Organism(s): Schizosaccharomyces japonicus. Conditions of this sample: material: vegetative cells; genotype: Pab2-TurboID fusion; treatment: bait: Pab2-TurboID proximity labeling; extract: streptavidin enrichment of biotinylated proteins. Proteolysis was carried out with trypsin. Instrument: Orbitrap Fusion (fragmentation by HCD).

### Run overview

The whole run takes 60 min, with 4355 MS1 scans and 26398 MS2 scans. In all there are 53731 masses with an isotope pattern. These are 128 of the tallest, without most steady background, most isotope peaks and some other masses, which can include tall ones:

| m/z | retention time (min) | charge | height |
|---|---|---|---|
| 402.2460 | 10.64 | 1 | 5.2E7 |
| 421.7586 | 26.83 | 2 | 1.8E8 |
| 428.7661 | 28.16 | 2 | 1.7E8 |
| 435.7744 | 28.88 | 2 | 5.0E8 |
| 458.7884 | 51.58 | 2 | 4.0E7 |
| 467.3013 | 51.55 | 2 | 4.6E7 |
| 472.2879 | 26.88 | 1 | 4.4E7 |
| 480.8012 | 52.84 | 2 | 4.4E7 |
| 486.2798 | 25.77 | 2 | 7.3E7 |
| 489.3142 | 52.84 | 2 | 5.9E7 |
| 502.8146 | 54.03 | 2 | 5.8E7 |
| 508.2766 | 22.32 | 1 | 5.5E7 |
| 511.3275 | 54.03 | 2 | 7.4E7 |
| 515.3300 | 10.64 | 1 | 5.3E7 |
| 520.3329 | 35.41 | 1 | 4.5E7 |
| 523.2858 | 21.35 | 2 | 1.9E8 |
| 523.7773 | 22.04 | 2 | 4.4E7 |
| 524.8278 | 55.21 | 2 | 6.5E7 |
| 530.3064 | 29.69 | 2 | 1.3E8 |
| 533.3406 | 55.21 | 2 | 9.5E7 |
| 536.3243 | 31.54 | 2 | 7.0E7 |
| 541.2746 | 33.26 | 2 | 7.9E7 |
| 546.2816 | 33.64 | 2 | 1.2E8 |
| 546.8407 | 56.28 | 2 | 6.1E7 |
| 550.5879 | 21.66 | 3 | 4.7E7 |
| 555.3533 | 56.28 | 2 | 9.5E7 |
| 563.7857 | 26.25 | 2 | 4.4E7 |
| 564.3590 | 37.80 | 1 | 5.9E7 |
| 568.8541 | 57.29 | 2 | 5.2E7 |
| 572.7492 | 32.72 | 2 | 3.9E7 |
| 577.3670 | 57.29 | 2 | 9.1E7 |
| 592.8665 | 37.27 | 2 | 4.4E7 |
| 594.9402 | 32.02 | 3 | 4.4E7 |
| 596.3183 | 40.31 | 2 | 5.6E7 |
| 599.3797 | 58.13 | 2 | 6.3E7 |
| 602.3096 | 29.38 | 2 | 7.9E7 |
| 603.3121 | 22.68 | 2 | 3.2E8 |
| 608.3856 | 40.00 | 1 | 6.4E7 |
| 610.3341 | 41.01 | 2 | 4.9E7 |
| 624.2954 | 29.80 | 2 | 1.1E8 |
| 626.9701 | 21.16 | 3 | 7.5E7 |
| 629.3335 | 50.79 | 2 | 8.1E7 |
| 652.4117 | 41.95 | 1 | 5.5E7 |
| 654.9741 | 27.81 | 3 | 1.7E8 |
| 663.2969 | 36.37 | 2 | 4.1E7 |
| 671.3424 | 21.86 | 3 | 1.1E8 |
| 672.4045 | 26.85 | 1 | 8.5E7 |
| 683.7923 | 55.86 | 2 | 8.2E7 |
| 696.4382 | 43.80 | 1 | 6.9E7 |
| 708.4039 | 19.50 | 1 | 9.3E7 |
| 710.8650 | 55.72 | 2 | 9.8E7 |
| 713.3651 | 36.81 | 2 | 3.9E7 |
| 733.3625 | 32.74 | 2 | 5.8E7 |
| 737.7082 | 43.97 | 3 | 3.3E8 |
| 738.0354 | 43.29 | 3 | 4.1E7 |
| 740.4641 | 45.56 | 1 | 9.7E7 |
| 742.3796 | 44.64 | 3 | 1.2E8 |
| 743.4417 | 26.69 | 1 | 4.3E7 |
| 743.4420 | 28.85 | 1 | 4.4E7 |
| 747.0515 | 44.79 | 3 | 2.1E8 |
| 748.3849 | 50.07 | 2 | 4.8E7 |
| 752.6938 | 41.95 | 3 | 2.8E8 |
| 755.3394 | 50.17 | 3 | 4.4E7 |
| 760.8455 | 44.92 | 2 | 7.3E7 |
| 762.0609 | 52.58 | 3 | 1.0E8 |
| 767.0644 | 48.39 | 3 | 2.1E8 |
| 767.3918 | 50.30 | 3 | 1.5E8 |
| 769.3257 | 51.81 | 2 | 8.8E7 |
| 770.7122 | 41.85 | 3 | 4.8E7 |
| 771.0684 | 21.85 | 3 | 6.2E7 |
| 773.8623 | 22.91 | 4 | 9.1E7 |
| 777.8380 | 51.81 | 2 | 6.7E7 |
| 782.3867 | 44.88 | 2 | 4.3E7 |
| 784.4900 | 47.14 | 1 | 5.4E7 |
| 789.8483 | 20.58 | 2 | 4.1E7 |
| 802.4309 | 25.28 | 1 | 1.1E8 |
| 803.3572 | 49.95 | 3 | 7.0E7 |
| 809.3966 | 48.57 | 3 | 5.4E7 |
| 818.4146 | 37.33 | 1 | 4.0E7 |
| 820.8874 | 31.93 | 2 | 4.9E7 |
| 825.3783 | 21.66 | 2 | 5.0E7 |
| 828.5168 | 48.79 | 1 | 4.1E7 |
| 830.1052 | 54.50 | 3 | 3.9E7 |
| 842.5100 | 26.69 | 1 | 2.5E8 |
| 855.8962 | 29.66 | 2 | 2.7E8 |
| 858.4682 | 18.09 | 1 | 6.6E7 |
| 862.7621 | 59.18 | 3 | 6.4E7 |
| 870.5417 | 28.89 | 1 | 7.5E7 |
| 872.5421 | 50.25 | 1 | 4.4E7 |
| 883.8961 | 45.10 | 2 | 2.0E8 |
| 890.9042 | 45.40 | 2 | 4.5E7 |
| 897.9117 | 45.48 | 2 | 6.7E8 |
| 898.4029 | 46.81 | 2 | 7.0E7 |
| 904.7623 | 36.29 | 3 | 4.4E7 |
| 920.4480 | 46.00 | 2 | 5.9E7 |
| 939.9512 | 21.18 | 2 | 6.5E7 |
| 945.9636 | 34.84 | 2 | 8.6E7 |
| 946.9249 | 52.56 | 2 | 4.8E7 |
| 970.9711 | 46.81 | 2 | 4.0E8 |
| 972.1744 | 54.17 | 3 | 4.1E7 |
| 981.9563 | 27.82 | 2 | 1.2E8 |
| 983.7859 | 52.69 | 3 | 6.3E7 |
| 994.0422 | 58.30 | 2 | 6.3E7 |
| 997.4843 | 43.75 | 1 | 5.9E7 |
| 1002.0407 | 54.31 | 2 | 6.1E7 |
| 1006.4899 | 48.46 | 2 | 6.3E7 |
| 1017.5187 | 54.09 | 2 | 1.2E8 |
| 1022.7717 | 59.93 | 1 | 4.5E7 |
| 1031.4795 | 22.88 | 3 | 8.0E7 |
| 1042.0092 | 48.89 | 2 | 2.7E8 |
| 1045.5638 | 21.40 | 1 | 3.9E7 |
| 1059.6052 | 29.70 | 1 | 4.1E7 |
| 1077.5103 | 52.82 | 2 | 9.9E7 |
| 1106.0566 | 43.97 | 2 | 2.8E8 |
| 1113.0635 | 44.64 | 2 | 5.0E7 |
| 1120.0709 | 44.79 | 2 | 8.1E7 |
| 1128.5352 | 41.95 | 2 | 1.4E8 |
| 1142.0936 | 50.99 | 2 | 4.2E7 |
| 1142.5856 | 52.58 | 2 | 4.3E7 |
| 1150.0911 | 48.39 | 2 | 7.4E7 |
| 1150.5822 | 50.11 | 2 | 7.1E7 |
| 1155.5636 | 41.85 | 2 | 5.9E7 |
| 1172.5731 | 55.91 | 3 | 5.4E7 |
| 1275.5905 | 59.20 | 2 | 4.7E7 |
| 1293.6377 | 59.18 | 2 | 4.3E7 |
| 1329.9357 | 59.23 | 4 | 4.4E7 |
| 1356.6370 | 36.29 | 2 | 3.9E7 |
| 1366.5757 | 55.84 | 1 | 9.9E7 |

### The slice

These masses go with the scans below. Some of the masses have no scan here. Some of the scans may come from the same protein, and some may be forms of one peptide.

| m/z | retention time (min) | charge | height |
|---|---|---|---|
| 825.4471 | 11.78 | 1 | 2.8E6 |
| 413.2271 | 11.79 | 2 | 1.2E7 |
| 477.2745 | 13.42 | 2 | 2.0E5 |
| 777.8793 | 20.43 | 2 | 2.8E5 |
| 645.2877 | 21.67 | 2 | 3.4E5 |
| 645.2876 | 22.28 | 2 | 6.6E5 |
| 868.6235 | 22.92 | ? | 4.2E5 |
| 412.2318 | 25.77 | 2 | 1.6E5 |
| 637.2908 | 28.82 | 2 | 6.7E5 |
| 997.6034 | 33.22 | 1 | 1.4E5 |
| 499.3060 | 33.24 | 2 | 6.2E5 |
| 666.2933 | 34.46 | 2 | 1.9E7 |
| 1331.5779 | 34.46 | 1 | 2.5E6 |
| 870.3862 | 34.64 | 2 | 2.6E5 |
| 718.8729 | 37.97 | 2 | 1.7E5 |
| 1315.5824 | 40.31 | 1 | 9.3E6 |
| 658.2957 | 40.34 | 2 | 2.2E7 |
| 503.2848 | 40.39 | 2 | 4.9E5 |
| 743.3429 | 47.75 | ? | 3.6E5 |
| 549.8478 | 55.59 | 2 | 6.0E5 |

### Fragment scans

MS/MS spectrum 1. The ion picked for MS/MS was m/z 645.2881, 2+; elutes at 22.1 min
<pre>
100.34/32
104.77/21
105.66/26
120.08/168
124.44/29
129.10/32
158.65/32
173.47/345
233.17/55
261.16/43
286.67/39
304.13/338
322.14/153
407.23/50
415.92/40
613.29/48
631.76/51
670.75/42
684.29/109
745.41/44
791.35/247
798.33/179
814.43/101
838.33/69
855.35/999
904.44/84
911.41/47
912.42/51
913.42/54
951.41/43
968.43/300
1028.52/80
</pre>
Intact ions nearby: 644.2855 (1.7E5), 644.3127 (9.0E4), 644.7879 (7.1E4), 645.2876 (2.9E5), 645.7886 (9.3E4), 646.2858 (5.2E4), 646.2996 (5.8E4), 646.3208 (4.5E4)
Best candidate: SSFLGNSEM(ox)SSK, 90%
From: Poly(A) binding protein Nab2 (nab2, B6K495)
Peak labels:
120.08 → imm(F)
129.10 → y1-H2O
233.17 → int. FL-CO
261.16 → int. FL
304.13 → b3-H2O
322.14 → b3
613.29 → p-CH4SO 2+
684.29 → y6
791.35 → y8-CH4SO
798.33 → y7
855.35 → y8
904.44 → y9-CH4SO
951.41 → y9-NH3
968.43 → y9

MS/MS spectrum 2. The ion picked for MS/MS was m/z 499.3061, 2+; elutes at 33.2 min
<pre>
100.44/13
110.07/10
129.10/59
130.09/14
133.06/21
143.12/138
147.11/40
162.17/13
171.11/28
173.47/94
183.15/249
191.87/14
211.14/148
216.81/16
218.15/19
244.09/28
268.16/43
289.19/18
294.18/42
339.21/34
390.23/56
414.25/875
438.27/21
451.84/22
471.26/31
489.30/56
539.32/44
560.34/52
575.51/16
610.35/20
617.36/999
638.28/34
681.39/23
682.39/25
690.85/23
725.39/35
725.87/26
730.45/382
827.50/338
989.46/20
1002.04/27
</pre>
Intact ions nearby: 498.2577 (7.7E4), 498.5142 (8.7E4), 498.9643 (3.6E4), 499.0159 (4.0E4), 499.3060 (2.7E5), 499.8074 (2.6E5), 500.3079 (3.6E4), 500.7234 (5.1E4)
Best candidate: GIPLGAVTAAK, 99%
From: orotate phosphoribosyltransferase (ura5, B6JWC0)
Peak labels:
129.10 → y1-H2O
130.09 → y1-NH3
143.12 → a2
147.11 → y1
171.11 → b2
183.15 → int. IP-CO
211.14 → int. IP
218.15 → y2
268.16 → b3
289.19 → y3
390.23 → y4
414.25 → y9 2+
438.27 → b5
489.30 → y5
539.32 → int. PLGAVT
560.34 → y6
617.36 → y7
730.45 → y8
827.50 → y9

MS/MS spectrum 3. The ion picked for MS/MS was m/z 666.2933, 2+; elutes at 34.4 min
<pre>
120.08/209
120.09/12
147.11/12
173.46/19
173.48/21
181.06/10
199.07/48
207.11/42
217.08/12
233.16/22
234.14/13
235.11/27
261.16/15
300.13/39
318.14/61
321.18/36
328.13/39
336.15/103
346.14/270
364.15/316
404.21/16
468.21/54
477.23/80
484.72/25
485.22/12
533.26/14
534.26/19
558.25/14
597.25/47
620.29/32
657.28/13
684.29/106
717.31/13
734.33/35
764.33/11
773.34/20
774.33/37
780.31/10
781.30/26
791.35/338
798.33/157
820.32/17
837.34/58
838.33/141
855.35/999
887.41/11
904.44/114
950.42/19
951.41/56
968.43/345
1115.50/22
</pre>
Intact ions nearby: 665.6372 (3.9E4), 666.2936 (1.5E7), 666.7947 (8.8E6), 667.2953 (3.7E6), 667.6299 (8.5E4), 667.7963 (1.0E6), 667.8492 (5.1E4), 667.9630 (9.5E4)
Relative to scan 1, the neutral mass is about 42.01 Da heavier. Recurring here: scan 1's y6, y7, y8 and y9. Moved by the same mass: that scan's b3 to 364.15.
Best candidate: (ac)-SSFLGNSEM(ox)SSK, 99%
From: Poly(A) binding protein Nab2 (nab2, B6K495)
Peak labels:
120.08 → imm(F)
147.11 → y1
199.07 → b2-H2O
207.11 → int. SF-CO
217.08 → b2
233.16 → int. FL-CO
234.14 → y2
235.11 → int. SF
261.16 → int. FL
321.18 → y3
336.15 → a3
346.14 → b3-H2O
364.15 → b3
404.21 → y4-CH4SO
468.21 → y4
477.23 → b4
484.72 → y9 2+
533.26 → y5-CH4SO
534.26 → b5
597.25 → y5
620.29 → y6-CH4SO
657.28 → p-H2O 2+
684.29 → y6
734.33 → y7-CH4SO
780.31 → y7-H2O
781.30 → y7-NH3
791.35 → y8-CH4SO
798.33 → y7
837.34 → y8-H2O
838.33 → y8-NH3
855.35 → y8
904.44 → y9-CH4SO
950.42 → y9-H2O
951.41 → y9-NH3
968.43 → y9
1115.50 → y10

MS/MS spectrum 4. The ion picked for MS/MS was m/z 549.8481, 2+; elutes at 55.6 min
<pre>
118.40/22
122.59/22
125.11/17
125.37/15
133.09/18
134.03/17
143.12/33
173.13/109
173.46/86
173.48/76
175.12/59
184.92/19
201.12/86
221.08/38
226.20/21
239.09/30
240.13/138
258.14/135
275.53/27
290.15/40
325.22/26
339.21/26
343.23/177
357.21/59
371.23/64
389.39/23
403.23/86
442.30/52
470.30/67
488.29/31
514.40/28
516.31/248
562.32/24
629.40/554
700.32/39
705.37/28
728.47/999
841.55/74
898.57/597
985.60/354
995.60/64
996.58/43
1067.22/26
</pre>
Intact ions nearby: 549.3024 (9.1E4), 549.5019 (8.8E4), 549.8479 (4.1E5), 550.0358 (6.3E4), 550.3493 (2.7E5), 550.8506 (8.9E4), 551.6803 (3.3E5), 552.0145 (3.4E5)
Best candidate: LSGIVLLLDR, 99%
From: orotate phosphoribosyltransferase (ura5, B6JWC0)
Peak labels:
173.13 → a2
175.12 → y1
201.12 → b2
240.13 → b3-H2O
258.14 → b3
290.15 → y2
343.23 → a4
357.21 → int. SGIV
371.23 → b4
403.23 → y3
442.30 → a5
470.30 → b5
516.31 → y4
629.40 → y5
728.47 → y6
841.55 → y7
898.57 → y8
985.60 → y9

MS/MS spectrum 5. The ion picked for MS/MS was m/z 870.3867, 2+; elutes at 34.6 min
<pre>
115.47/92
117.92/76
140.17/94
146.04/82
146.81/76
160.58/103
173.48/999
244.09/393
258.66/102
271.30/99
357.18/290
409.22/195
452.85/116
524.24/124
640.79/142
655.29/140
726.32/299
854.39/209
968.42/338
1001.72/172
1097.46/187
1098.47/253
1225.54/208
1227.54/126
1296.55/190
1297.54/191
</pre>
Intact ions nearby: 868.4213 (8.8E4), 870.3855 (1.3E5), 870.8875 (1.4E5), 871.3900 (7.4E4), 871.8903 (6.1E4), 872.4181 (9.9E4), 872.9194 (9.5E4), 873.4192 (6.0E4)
Best candidate: NELSAQENQAMDAYR, 99%
From: orotate phosphoribosyltransferase (ura5, B6JWC0)
Peak labels:
244.09 → b2
357.18 → b3
409.22 → y3
524.24 → y4
655.29 → y5
726.32 → y6
854.39 → y7
968.42 → y8
1097.46 → y9
1098.47 → y9 M+1
1225.54 → y10
1296.55 → y11
1297.54 → y11 M+1

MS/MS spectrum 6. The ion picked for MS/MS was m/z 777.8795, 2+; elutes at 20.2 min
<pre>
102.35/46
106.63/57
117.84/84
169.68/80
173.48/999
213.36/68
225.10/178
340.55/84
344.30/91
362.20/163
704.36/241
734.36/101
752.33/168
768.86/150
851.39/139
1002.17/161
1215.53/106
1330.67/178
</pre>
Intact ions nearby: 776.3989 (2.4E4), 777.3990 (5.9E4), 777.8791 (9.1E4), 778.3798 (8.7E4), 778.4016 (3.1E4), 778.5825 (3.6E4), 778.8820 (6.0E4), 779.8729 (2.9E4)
Best candidate: SHGEGGNLVGADVTNK, 90%
From: orotate phosphoribosyltransferase (ura5, B6JWC0)
Peak labels:
225.10 → b2
362.20 → y3
704.36 → y7
734.36 → y15 2+
752.33 → b8
768.86 → p-H2O 2+
851.39 → b9
1330.67 → y14

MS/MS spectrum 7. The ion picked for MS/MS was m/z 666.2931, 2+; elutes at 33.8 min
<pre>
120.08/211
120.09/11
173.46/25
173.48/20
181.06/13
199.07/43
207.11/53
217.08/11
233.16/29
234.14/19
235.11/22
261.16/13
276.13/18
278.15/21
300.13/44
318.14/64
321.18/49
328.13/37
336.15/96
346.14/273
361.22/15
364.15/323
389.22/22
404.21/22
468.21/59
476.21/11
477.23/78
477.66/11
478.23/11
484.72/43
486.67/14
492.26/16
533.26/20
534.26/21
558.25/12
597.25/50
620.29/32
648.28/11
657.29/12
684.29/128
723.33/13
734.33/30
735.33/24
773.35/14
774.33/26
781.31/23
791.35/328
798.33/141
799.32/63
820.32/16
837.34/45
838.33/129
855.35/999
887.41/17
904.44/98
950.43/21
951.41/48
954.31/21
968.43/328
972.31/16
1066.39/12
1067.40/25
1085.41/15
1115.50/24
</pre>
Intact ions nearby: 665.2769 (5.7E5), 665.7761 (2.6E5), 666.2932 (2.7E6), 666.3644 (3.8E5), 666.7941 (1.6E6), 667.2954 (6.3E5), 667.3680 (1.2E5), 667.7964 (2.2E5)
The same precursor as scan 3. Shared peaks include that scan's y4, y5, y6, y7, y8, y9, y9 2+ and y10.
Best candidate: (ac)-SSFLGNSEM(ox)SSK, 99%
From: Poly(A) binding protein Nab2 (nab2, B6K495)
Peak labels:
120.08 → imm(F)
199.07 → b2-H2O
207.11 → int. SF-CO
217.08 → b2
233.16 → int. FL-CO
234.14 → y2
235.11 → int. SF
261.16 → int. FL
321.18 → y3
336.15 → a3
346.14 → b3-H2O
364.15 → b3
404.21 → y4-CH4SO
468.21 → y4
476.21 → y9-NH3 2+
477.23 → b4
484.72 → y9 2+
533.26 → y5-CH4SO
534.26 → b5
558.25 → y10 2+
597.25 → y5
620.29 → y6-CH4SO
657.29 → p-H2O 2+
684.29 → y6
734.33 → y7-CH4SO
735.33 → b7
781.31 → y7-NH3
791.35 → y8-CH4SO
798.33 → y7
837.34 → y8-H2O
838.33 → y8-NH3
855.35 → y8
904.44 → y9-CH4SO
950.43 → y9-H2O
951.41 → y9-NH3
968.43 → y9
1115.50 → y10

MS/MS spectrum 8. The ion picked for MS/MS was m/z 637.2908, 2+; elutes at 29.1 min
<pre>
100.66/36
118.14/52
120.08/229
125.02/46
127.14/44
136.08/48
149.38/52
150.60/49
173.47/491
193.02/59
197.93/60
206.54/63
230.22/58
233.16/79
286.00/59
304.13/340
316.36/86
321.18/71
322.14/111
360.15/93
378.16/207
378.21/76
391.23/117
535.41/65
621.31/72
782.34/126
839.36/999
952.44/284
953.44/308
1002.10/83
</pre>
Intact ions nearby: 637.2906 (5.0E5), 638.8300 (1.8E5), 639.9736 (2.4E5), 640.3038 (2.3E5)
Against scan 1, the neutral mass is about 15.99 Da lighter. Recurring here: scan 1's b3. Moved by the same mass: scan 1's y7 to 782.34, y8 to 839.36, y9 to 952.44.
Best candidate: SSFLGNSEMSSK, 90%
From: Poly(A) binding protein Nab2 (nab2, B6K495)
Peak labels:
120.08 → imm(F)
304.13 → b3-H2O
321.18 → y3
322.14 → b3
782.34 → y7
839.36 → y8
952.44 → y9
953.44 → y9 M+1

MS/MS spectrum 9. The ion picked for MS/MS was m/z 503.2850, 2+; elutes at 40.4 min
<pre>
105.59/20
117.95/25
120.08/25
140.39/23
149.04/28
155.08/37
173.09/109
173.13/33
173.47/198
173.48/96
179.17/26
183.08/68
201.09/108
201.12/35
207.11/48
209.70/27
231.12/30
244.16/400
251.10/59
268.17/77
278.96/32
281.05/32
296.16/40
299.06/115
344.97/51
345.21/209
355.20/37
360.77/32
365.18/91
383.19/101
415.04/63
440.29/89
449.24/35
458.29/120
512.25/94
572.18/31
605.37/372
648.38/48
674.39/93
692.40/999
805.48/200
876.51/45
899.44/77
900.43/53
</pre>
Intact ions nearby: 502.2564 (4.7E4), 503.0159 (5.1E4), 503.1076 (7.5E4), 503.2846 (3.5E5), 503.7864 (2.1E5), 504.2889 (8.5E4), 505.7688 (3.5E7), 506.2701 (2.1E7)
Best candidate: EAISFLTPK, 99%
From: orotate phosphoribosyltransferase (ura5, B6JWC0)
Peak labels:
120.08 → imm(F)
173.09 → a2
173.13 → int. IS-CO
183.08 → b2-H2O
201.09 → b2
201.12 → int. IS
244.16 → y2
296.16 → b3-H2O
345.21 → y3
383.19 → b4-H2O
440.29 → y4-H2O
449.24 → int. SFLT
458.29 → y4
605.37 → y5
674.39 → y6-H2O
692.40 → y6
805.48 → y7
876.51 → y8

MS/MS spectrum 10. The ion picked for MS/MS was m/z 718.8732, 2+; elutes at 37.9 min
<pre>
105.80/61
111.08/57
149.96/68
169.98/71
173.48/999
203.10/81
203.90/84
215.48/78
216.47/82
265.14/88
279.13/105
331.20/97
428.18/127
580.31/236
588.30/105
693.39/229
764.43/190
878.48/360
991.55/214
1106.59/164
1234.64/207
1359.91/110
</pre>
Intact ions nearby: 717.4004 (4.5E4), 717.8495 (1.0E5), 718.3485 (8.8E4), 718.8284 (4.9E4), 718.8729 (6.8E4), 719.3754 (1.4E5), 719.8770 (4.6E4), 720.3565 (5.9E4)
Best candidate: TTGADLNALGAAYAK, 99%
From: orotate phosphoribosyltransferase (ura5, B6JWC0)
Peak labels:
203.10 → b2
428.18 → b5-H2O
580.31 → y6
693.39 → y7
764.43 → y8
878.48 → y9
991.55 → y10
1106.59 → y11
1234.64 → y13

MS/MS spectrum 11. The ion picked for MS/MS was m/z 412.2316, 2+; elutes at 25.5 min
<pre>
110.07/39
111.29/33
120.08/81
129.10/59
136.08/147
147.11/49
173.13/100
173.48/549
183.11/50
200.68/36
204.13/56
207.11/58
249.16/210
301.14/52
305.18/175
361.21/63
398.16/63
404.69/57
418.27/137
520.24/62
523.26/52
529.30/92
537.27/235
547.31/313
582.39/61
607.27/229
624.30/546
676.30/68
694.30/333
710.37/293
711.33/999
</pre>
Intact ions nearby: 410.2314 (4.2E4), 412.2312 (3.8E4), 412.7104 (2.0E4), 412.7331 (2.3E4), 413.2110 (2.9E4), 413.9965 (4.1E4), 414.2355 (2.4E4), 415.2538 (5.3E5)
Best candidate: LYELTGK, 99%
From: orotate phosphoribosyltransferase (ura5, B6JWC0)
Peak labels:
129.10 → y1-H2O
136.08 → imm(Y)
147.11 → y1
204.13 → y2
249.16 → a2
305.18 → y3
418.27 → y4
529.30 → y5-H2O
547.31 → y5
710.37 → y6

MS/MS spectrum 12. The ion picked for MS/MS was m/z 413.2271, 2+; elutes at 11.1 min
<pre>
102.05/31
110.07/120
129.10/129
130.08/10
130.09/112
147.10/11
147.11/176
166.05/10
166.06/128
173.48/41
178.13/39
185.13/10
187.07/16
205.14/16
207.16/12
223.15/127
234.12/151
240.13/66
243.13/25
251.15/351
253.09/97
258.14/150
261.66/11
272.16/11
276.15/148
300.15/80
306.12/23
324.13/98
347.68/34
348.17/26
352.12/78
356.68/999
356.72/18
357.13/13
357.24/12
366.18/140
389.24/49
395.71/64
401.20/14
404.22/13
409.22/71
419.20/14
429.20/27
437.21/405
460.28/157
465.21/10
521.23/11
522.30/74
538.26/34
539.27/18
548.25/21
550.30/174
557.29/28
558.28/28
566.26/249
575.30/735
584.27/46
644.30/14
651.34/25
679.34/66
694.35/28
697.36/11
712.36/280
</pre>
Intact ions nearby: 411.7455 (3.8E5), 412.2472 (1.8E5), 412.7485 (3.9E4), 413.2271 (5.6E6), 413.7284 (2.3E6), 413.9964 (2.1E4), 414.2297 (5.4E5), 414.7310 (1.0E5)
Best candidate: LHDAIEK, 90%; alternatively IHDAIEK, 10%
From: Poly(A) binding protein Nab2 (nab2, B6K495)
Peak labels for the leading candidate:
102.05 → imm(E)
110.07 → imm(H)
129.10 → y1-H2O
130.09 → y1-NH3
147.11 → y1
185.13 → int. AI
187.07 → int. DA
223.15 → a2
243.13 → int. IE
251.15 → b2
253.09 → int. HD
258.14 → y2-H2O
276.15 → y2
300.15 → int. DAI
324.13 → int. HDA
347.68 → y6-H2O 2+
348.17 → b3-H2O
356.68 → y6 2+
366.18 → b3
389.24 → y3
404.22 → p-H2O 2+
409.22 → a4
429.20 → int. DAIE
437.21 → b4
460.28 → y4
522.30 → a5
550.30 → b5
557.29 → y5-H2O
558.28 → y5-NH3
575.30 → y5
651.34 → a6
679.34 → b6
694.35 → y6-H2O
712.36 → y6

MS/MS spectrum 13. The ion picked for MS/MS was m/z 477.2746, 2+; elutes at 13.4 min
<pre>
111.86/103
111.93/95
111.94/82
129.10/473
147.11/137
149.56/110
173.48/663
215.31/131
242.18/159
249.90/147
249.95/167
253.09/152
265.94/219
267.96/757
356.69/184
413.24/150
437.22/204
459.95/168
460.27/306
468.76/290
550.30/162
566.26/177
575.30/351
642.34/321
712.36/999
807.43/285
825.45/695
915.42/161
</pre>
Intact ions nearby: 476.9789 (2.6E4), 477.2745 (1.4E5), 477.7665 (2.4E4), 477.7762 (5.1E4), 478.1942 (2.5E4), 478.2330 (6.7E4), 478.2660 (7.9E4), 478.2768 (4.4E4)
Compared with scan 12, the neutral mass is about 128.10 Da heavier. Recurring here: scan 12's y1, y4, y5, y6 and y6 2+. Moved by the same mass: scan 12's b6 to 807.43 (b7 here).
Best candidate: KLHDAIEK, 99%
From: Poly(A) binding protein Nab2 (nab2, B6K495)
Peak labels:
129.10 → y1-H2O
147.11 → y1
242.18 → b2
253.09 → int. HD
356.69 → y6 2+
437.22 → int. LHDA
460.27 → y4
468.76 → p-NH3 2+
575.30 → y5
712.36 → y6
807.43 → b7
825.45 → y7

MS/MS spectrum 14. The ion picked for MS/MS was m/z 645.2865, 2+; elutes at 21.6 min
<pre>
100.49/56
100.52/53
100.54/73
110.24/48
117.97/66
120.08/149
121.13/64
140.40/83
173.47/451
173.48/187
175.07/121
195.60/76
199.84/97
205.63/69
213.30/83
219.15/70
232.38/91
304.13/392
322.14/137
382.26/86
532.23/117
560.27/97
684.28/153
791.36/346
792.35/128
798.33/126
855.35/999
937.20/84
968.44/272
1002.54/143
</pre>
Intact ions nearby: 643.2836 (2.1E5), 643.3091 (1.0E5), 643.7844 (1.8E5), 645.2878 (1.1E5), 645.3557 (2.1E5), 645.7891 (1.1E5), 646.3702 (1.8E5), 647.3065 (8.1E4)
The same precursor as scan 1. Recurring here: that scan's b3, y6, y7, y8 and y9.
Best candidate: SSFLGNSEM(ox)SSK, 90%
From: Poly(A) binding protein Nab2 (nab2, B6K495)
Peak labels:
120.08 → imm(F)
175.07 → b2
304.13 → b3-H2O
322.14 → b3
684.28 → y6
798.33 → y7
855.35 → y8
968.44 → y9

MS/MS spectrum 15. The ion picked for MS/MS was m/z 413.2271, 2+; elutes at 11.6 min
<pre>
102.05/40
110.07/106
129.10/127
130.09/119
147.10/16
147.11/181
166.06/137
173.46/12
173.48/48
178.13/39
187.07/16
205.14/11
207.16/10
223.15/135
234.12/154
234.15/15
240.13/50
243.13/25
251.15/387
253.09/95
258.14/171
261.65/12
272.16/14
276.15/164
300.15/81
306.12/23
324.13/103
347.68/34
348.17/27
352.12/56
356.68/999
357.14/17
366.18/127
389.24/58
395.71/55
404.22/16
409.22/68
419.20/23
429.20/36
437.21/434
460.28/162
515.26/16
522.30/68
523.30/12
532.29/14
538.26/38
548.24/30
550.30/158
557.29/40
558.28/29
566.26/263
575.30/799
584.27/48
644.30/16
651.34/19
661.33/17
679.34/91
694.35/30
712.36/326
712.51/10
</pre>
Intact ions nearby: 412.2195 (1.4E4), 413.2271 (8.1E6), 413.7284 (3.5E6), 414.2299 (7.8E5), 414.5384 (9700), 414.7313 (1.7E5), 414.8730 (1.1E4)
The same precursor as scan 12. Recurring here: scan 12's b6, y1, y2, y3, y4, y5, y6 and y6 2+.
Best candidate: LHDAIEK, 90%; alternatively IHDAIEK, 10%
From: Poly(A) binding protein Nab2 (nab2, B6K495)
Peak labels for the leading candidate:
102.05 → imm(E)
110.07 → imm(H)
129.10 → y1-H2O
130.09 → y1-NH3
147.11 → y1
187.07 → int. DA
223.15 → a2
243.13 → int. IE
251.15 → b2
253.09 → int. HD
258.14 → y2-H2O
276.15 → y2
300.15 → int. DAI
324.13 → int. HDA
347.68 → y6-H2O 2+
348.17 → b3-H2O
356.68 → y6 2+
366.18 → b3
389.24 → y3
404.22 → p-H2O 2+
409.22 → a4
419.20 → b4-H2O
429.20 → int. DAIE
437.21 → b4
460.28 → y4
522.30 → a5
532.29 → b5-H2O
550.30 → b5
557.29 → y5-H2O
558.28 → y5-NH3
575.30 → y5
651.34 → a6
661.33 → b6-H2O
679.34 → b6
694.35 → y6-H2O
712.36 → y6

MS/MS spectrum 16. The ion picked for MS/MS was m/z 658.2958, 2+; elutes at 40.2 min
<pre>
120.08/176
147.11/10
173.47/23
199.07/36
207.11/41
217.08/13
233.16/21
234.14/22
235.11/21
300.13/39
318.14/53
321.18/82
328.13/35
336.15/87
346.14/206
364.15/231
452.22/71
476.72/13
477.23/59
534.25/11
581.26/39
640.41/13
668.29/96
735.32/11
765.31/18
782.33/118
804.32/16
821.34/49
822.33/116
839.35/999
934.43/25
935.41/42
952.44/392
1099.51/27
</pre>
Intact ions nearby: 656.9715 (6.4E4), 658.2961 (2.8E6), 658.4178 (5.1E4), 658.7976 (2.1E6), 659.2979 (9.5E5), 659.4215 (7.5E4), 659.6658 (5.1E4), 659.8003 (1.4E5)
Compared with scan 7, this peptide measures about 15.99 Da lighter. Recurring here: scan 7's b2, b3, b4, b5, b7, y2 and y3. Shifted by that mass: that scan's y4 to 452.22, y5 to 581.26, y6 to 668.29, y7 to 782.33, y8 to 839.35.
Best candidate: (ac)-SSFLGNSEMSSK, 99%
From: Poly(A) binding protein Nab2 (nab2, B6K495)
Peak labels:
120.08 → imm(F)
147.11 → y1
199.07 → b2-H2O
207.11 → int. SF-CO
217.08 → b2
234.14 → y2
235.11 → int. SF
321.18 → y3
336.15 → a3
346.14 → b3-H2O
364.15 → b3
452.22 → y4
476.72 → y9 2+
477.23 → b4
534.25 → b5
581.26 → y5
668.29 → y6
735.32 → b7
765.31 → y7-NH3
782.33 → y7
821.34 → y8-H2O
822.33 → y8-NH3
839.35 → y8
934.43 → y9-H2O
935.41 → y9-NH3
952.44 → y9
1099.51 → y10

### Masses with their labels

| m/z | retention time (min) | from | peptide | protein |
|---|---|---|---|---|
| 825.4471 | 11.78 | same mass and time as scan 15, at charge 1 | LHDAIEK | nab2 |
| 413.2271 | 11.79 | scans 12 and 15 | LHDAIEK | nab2 |
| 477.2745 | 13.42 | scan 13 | KLHDAIEK | nab2 |
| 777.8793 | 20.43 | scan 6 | SHGEGGNLVGADVTNK | ura5 |
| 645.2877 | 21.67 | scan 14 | SSFLGNSEM(ox)SSK | nab2 |
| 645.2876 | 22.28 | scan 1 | SSFLGNSEM(ox)SSK | nab2 |
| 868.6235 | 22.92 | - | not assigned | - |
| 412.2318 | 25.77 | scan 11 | LYELTGK | ura5 |
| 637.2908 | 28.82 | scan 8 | SSFLGNSEMSSK | nab2 |
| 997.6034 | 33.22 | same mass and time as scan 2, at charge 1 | GIPLGAVTAAK | ura5 |
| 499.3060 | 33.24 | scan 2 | GIPLGAVTAAK | ura5 |
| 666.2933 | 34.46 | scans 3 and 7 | (ac)-SSFLGNSEM(ox)SSK | nab2 |
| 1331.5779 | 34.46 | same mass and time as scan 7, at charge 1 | (ac)-SSFLGNSEM(ox)SSK | nab2 |
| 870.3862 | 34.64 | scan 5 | NELSAQENQAMDAYR | ura5 |
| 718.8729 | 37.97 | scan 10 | TTGADLNALGAAYAK | ura5 |
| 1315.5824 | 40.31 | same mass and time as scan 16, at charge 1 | (ac)-SSFLGNSEMSSK | nab2 |
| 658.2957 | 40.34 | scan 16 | (ac)-SSFLGNSEMSSK | nab2 |
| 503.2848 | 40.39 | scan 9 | EAISFLTPK | ura5 |
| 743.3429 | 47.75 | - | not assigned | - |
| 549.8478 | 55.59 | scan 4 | LSGIVLLLDR | ura5 |

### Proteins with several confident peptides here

- Scans 1, 3, 7, 8, 12, 13, 14, 15 and 16: 3 peptides of Poly(A) binding protein Nab2 (nab2, B6K495). These scans cover residues 2-20 of its 258 residues.
- Scans 2, 4, 5, 6, 9, 10 and 11: 7 peptides of orotate phosphoribosyltransferase (ura5, B6JWC0). These scans cover residues 40-54, 73-90, 103-118, 135-143, 147-156 and 195-209 of its 215 residues.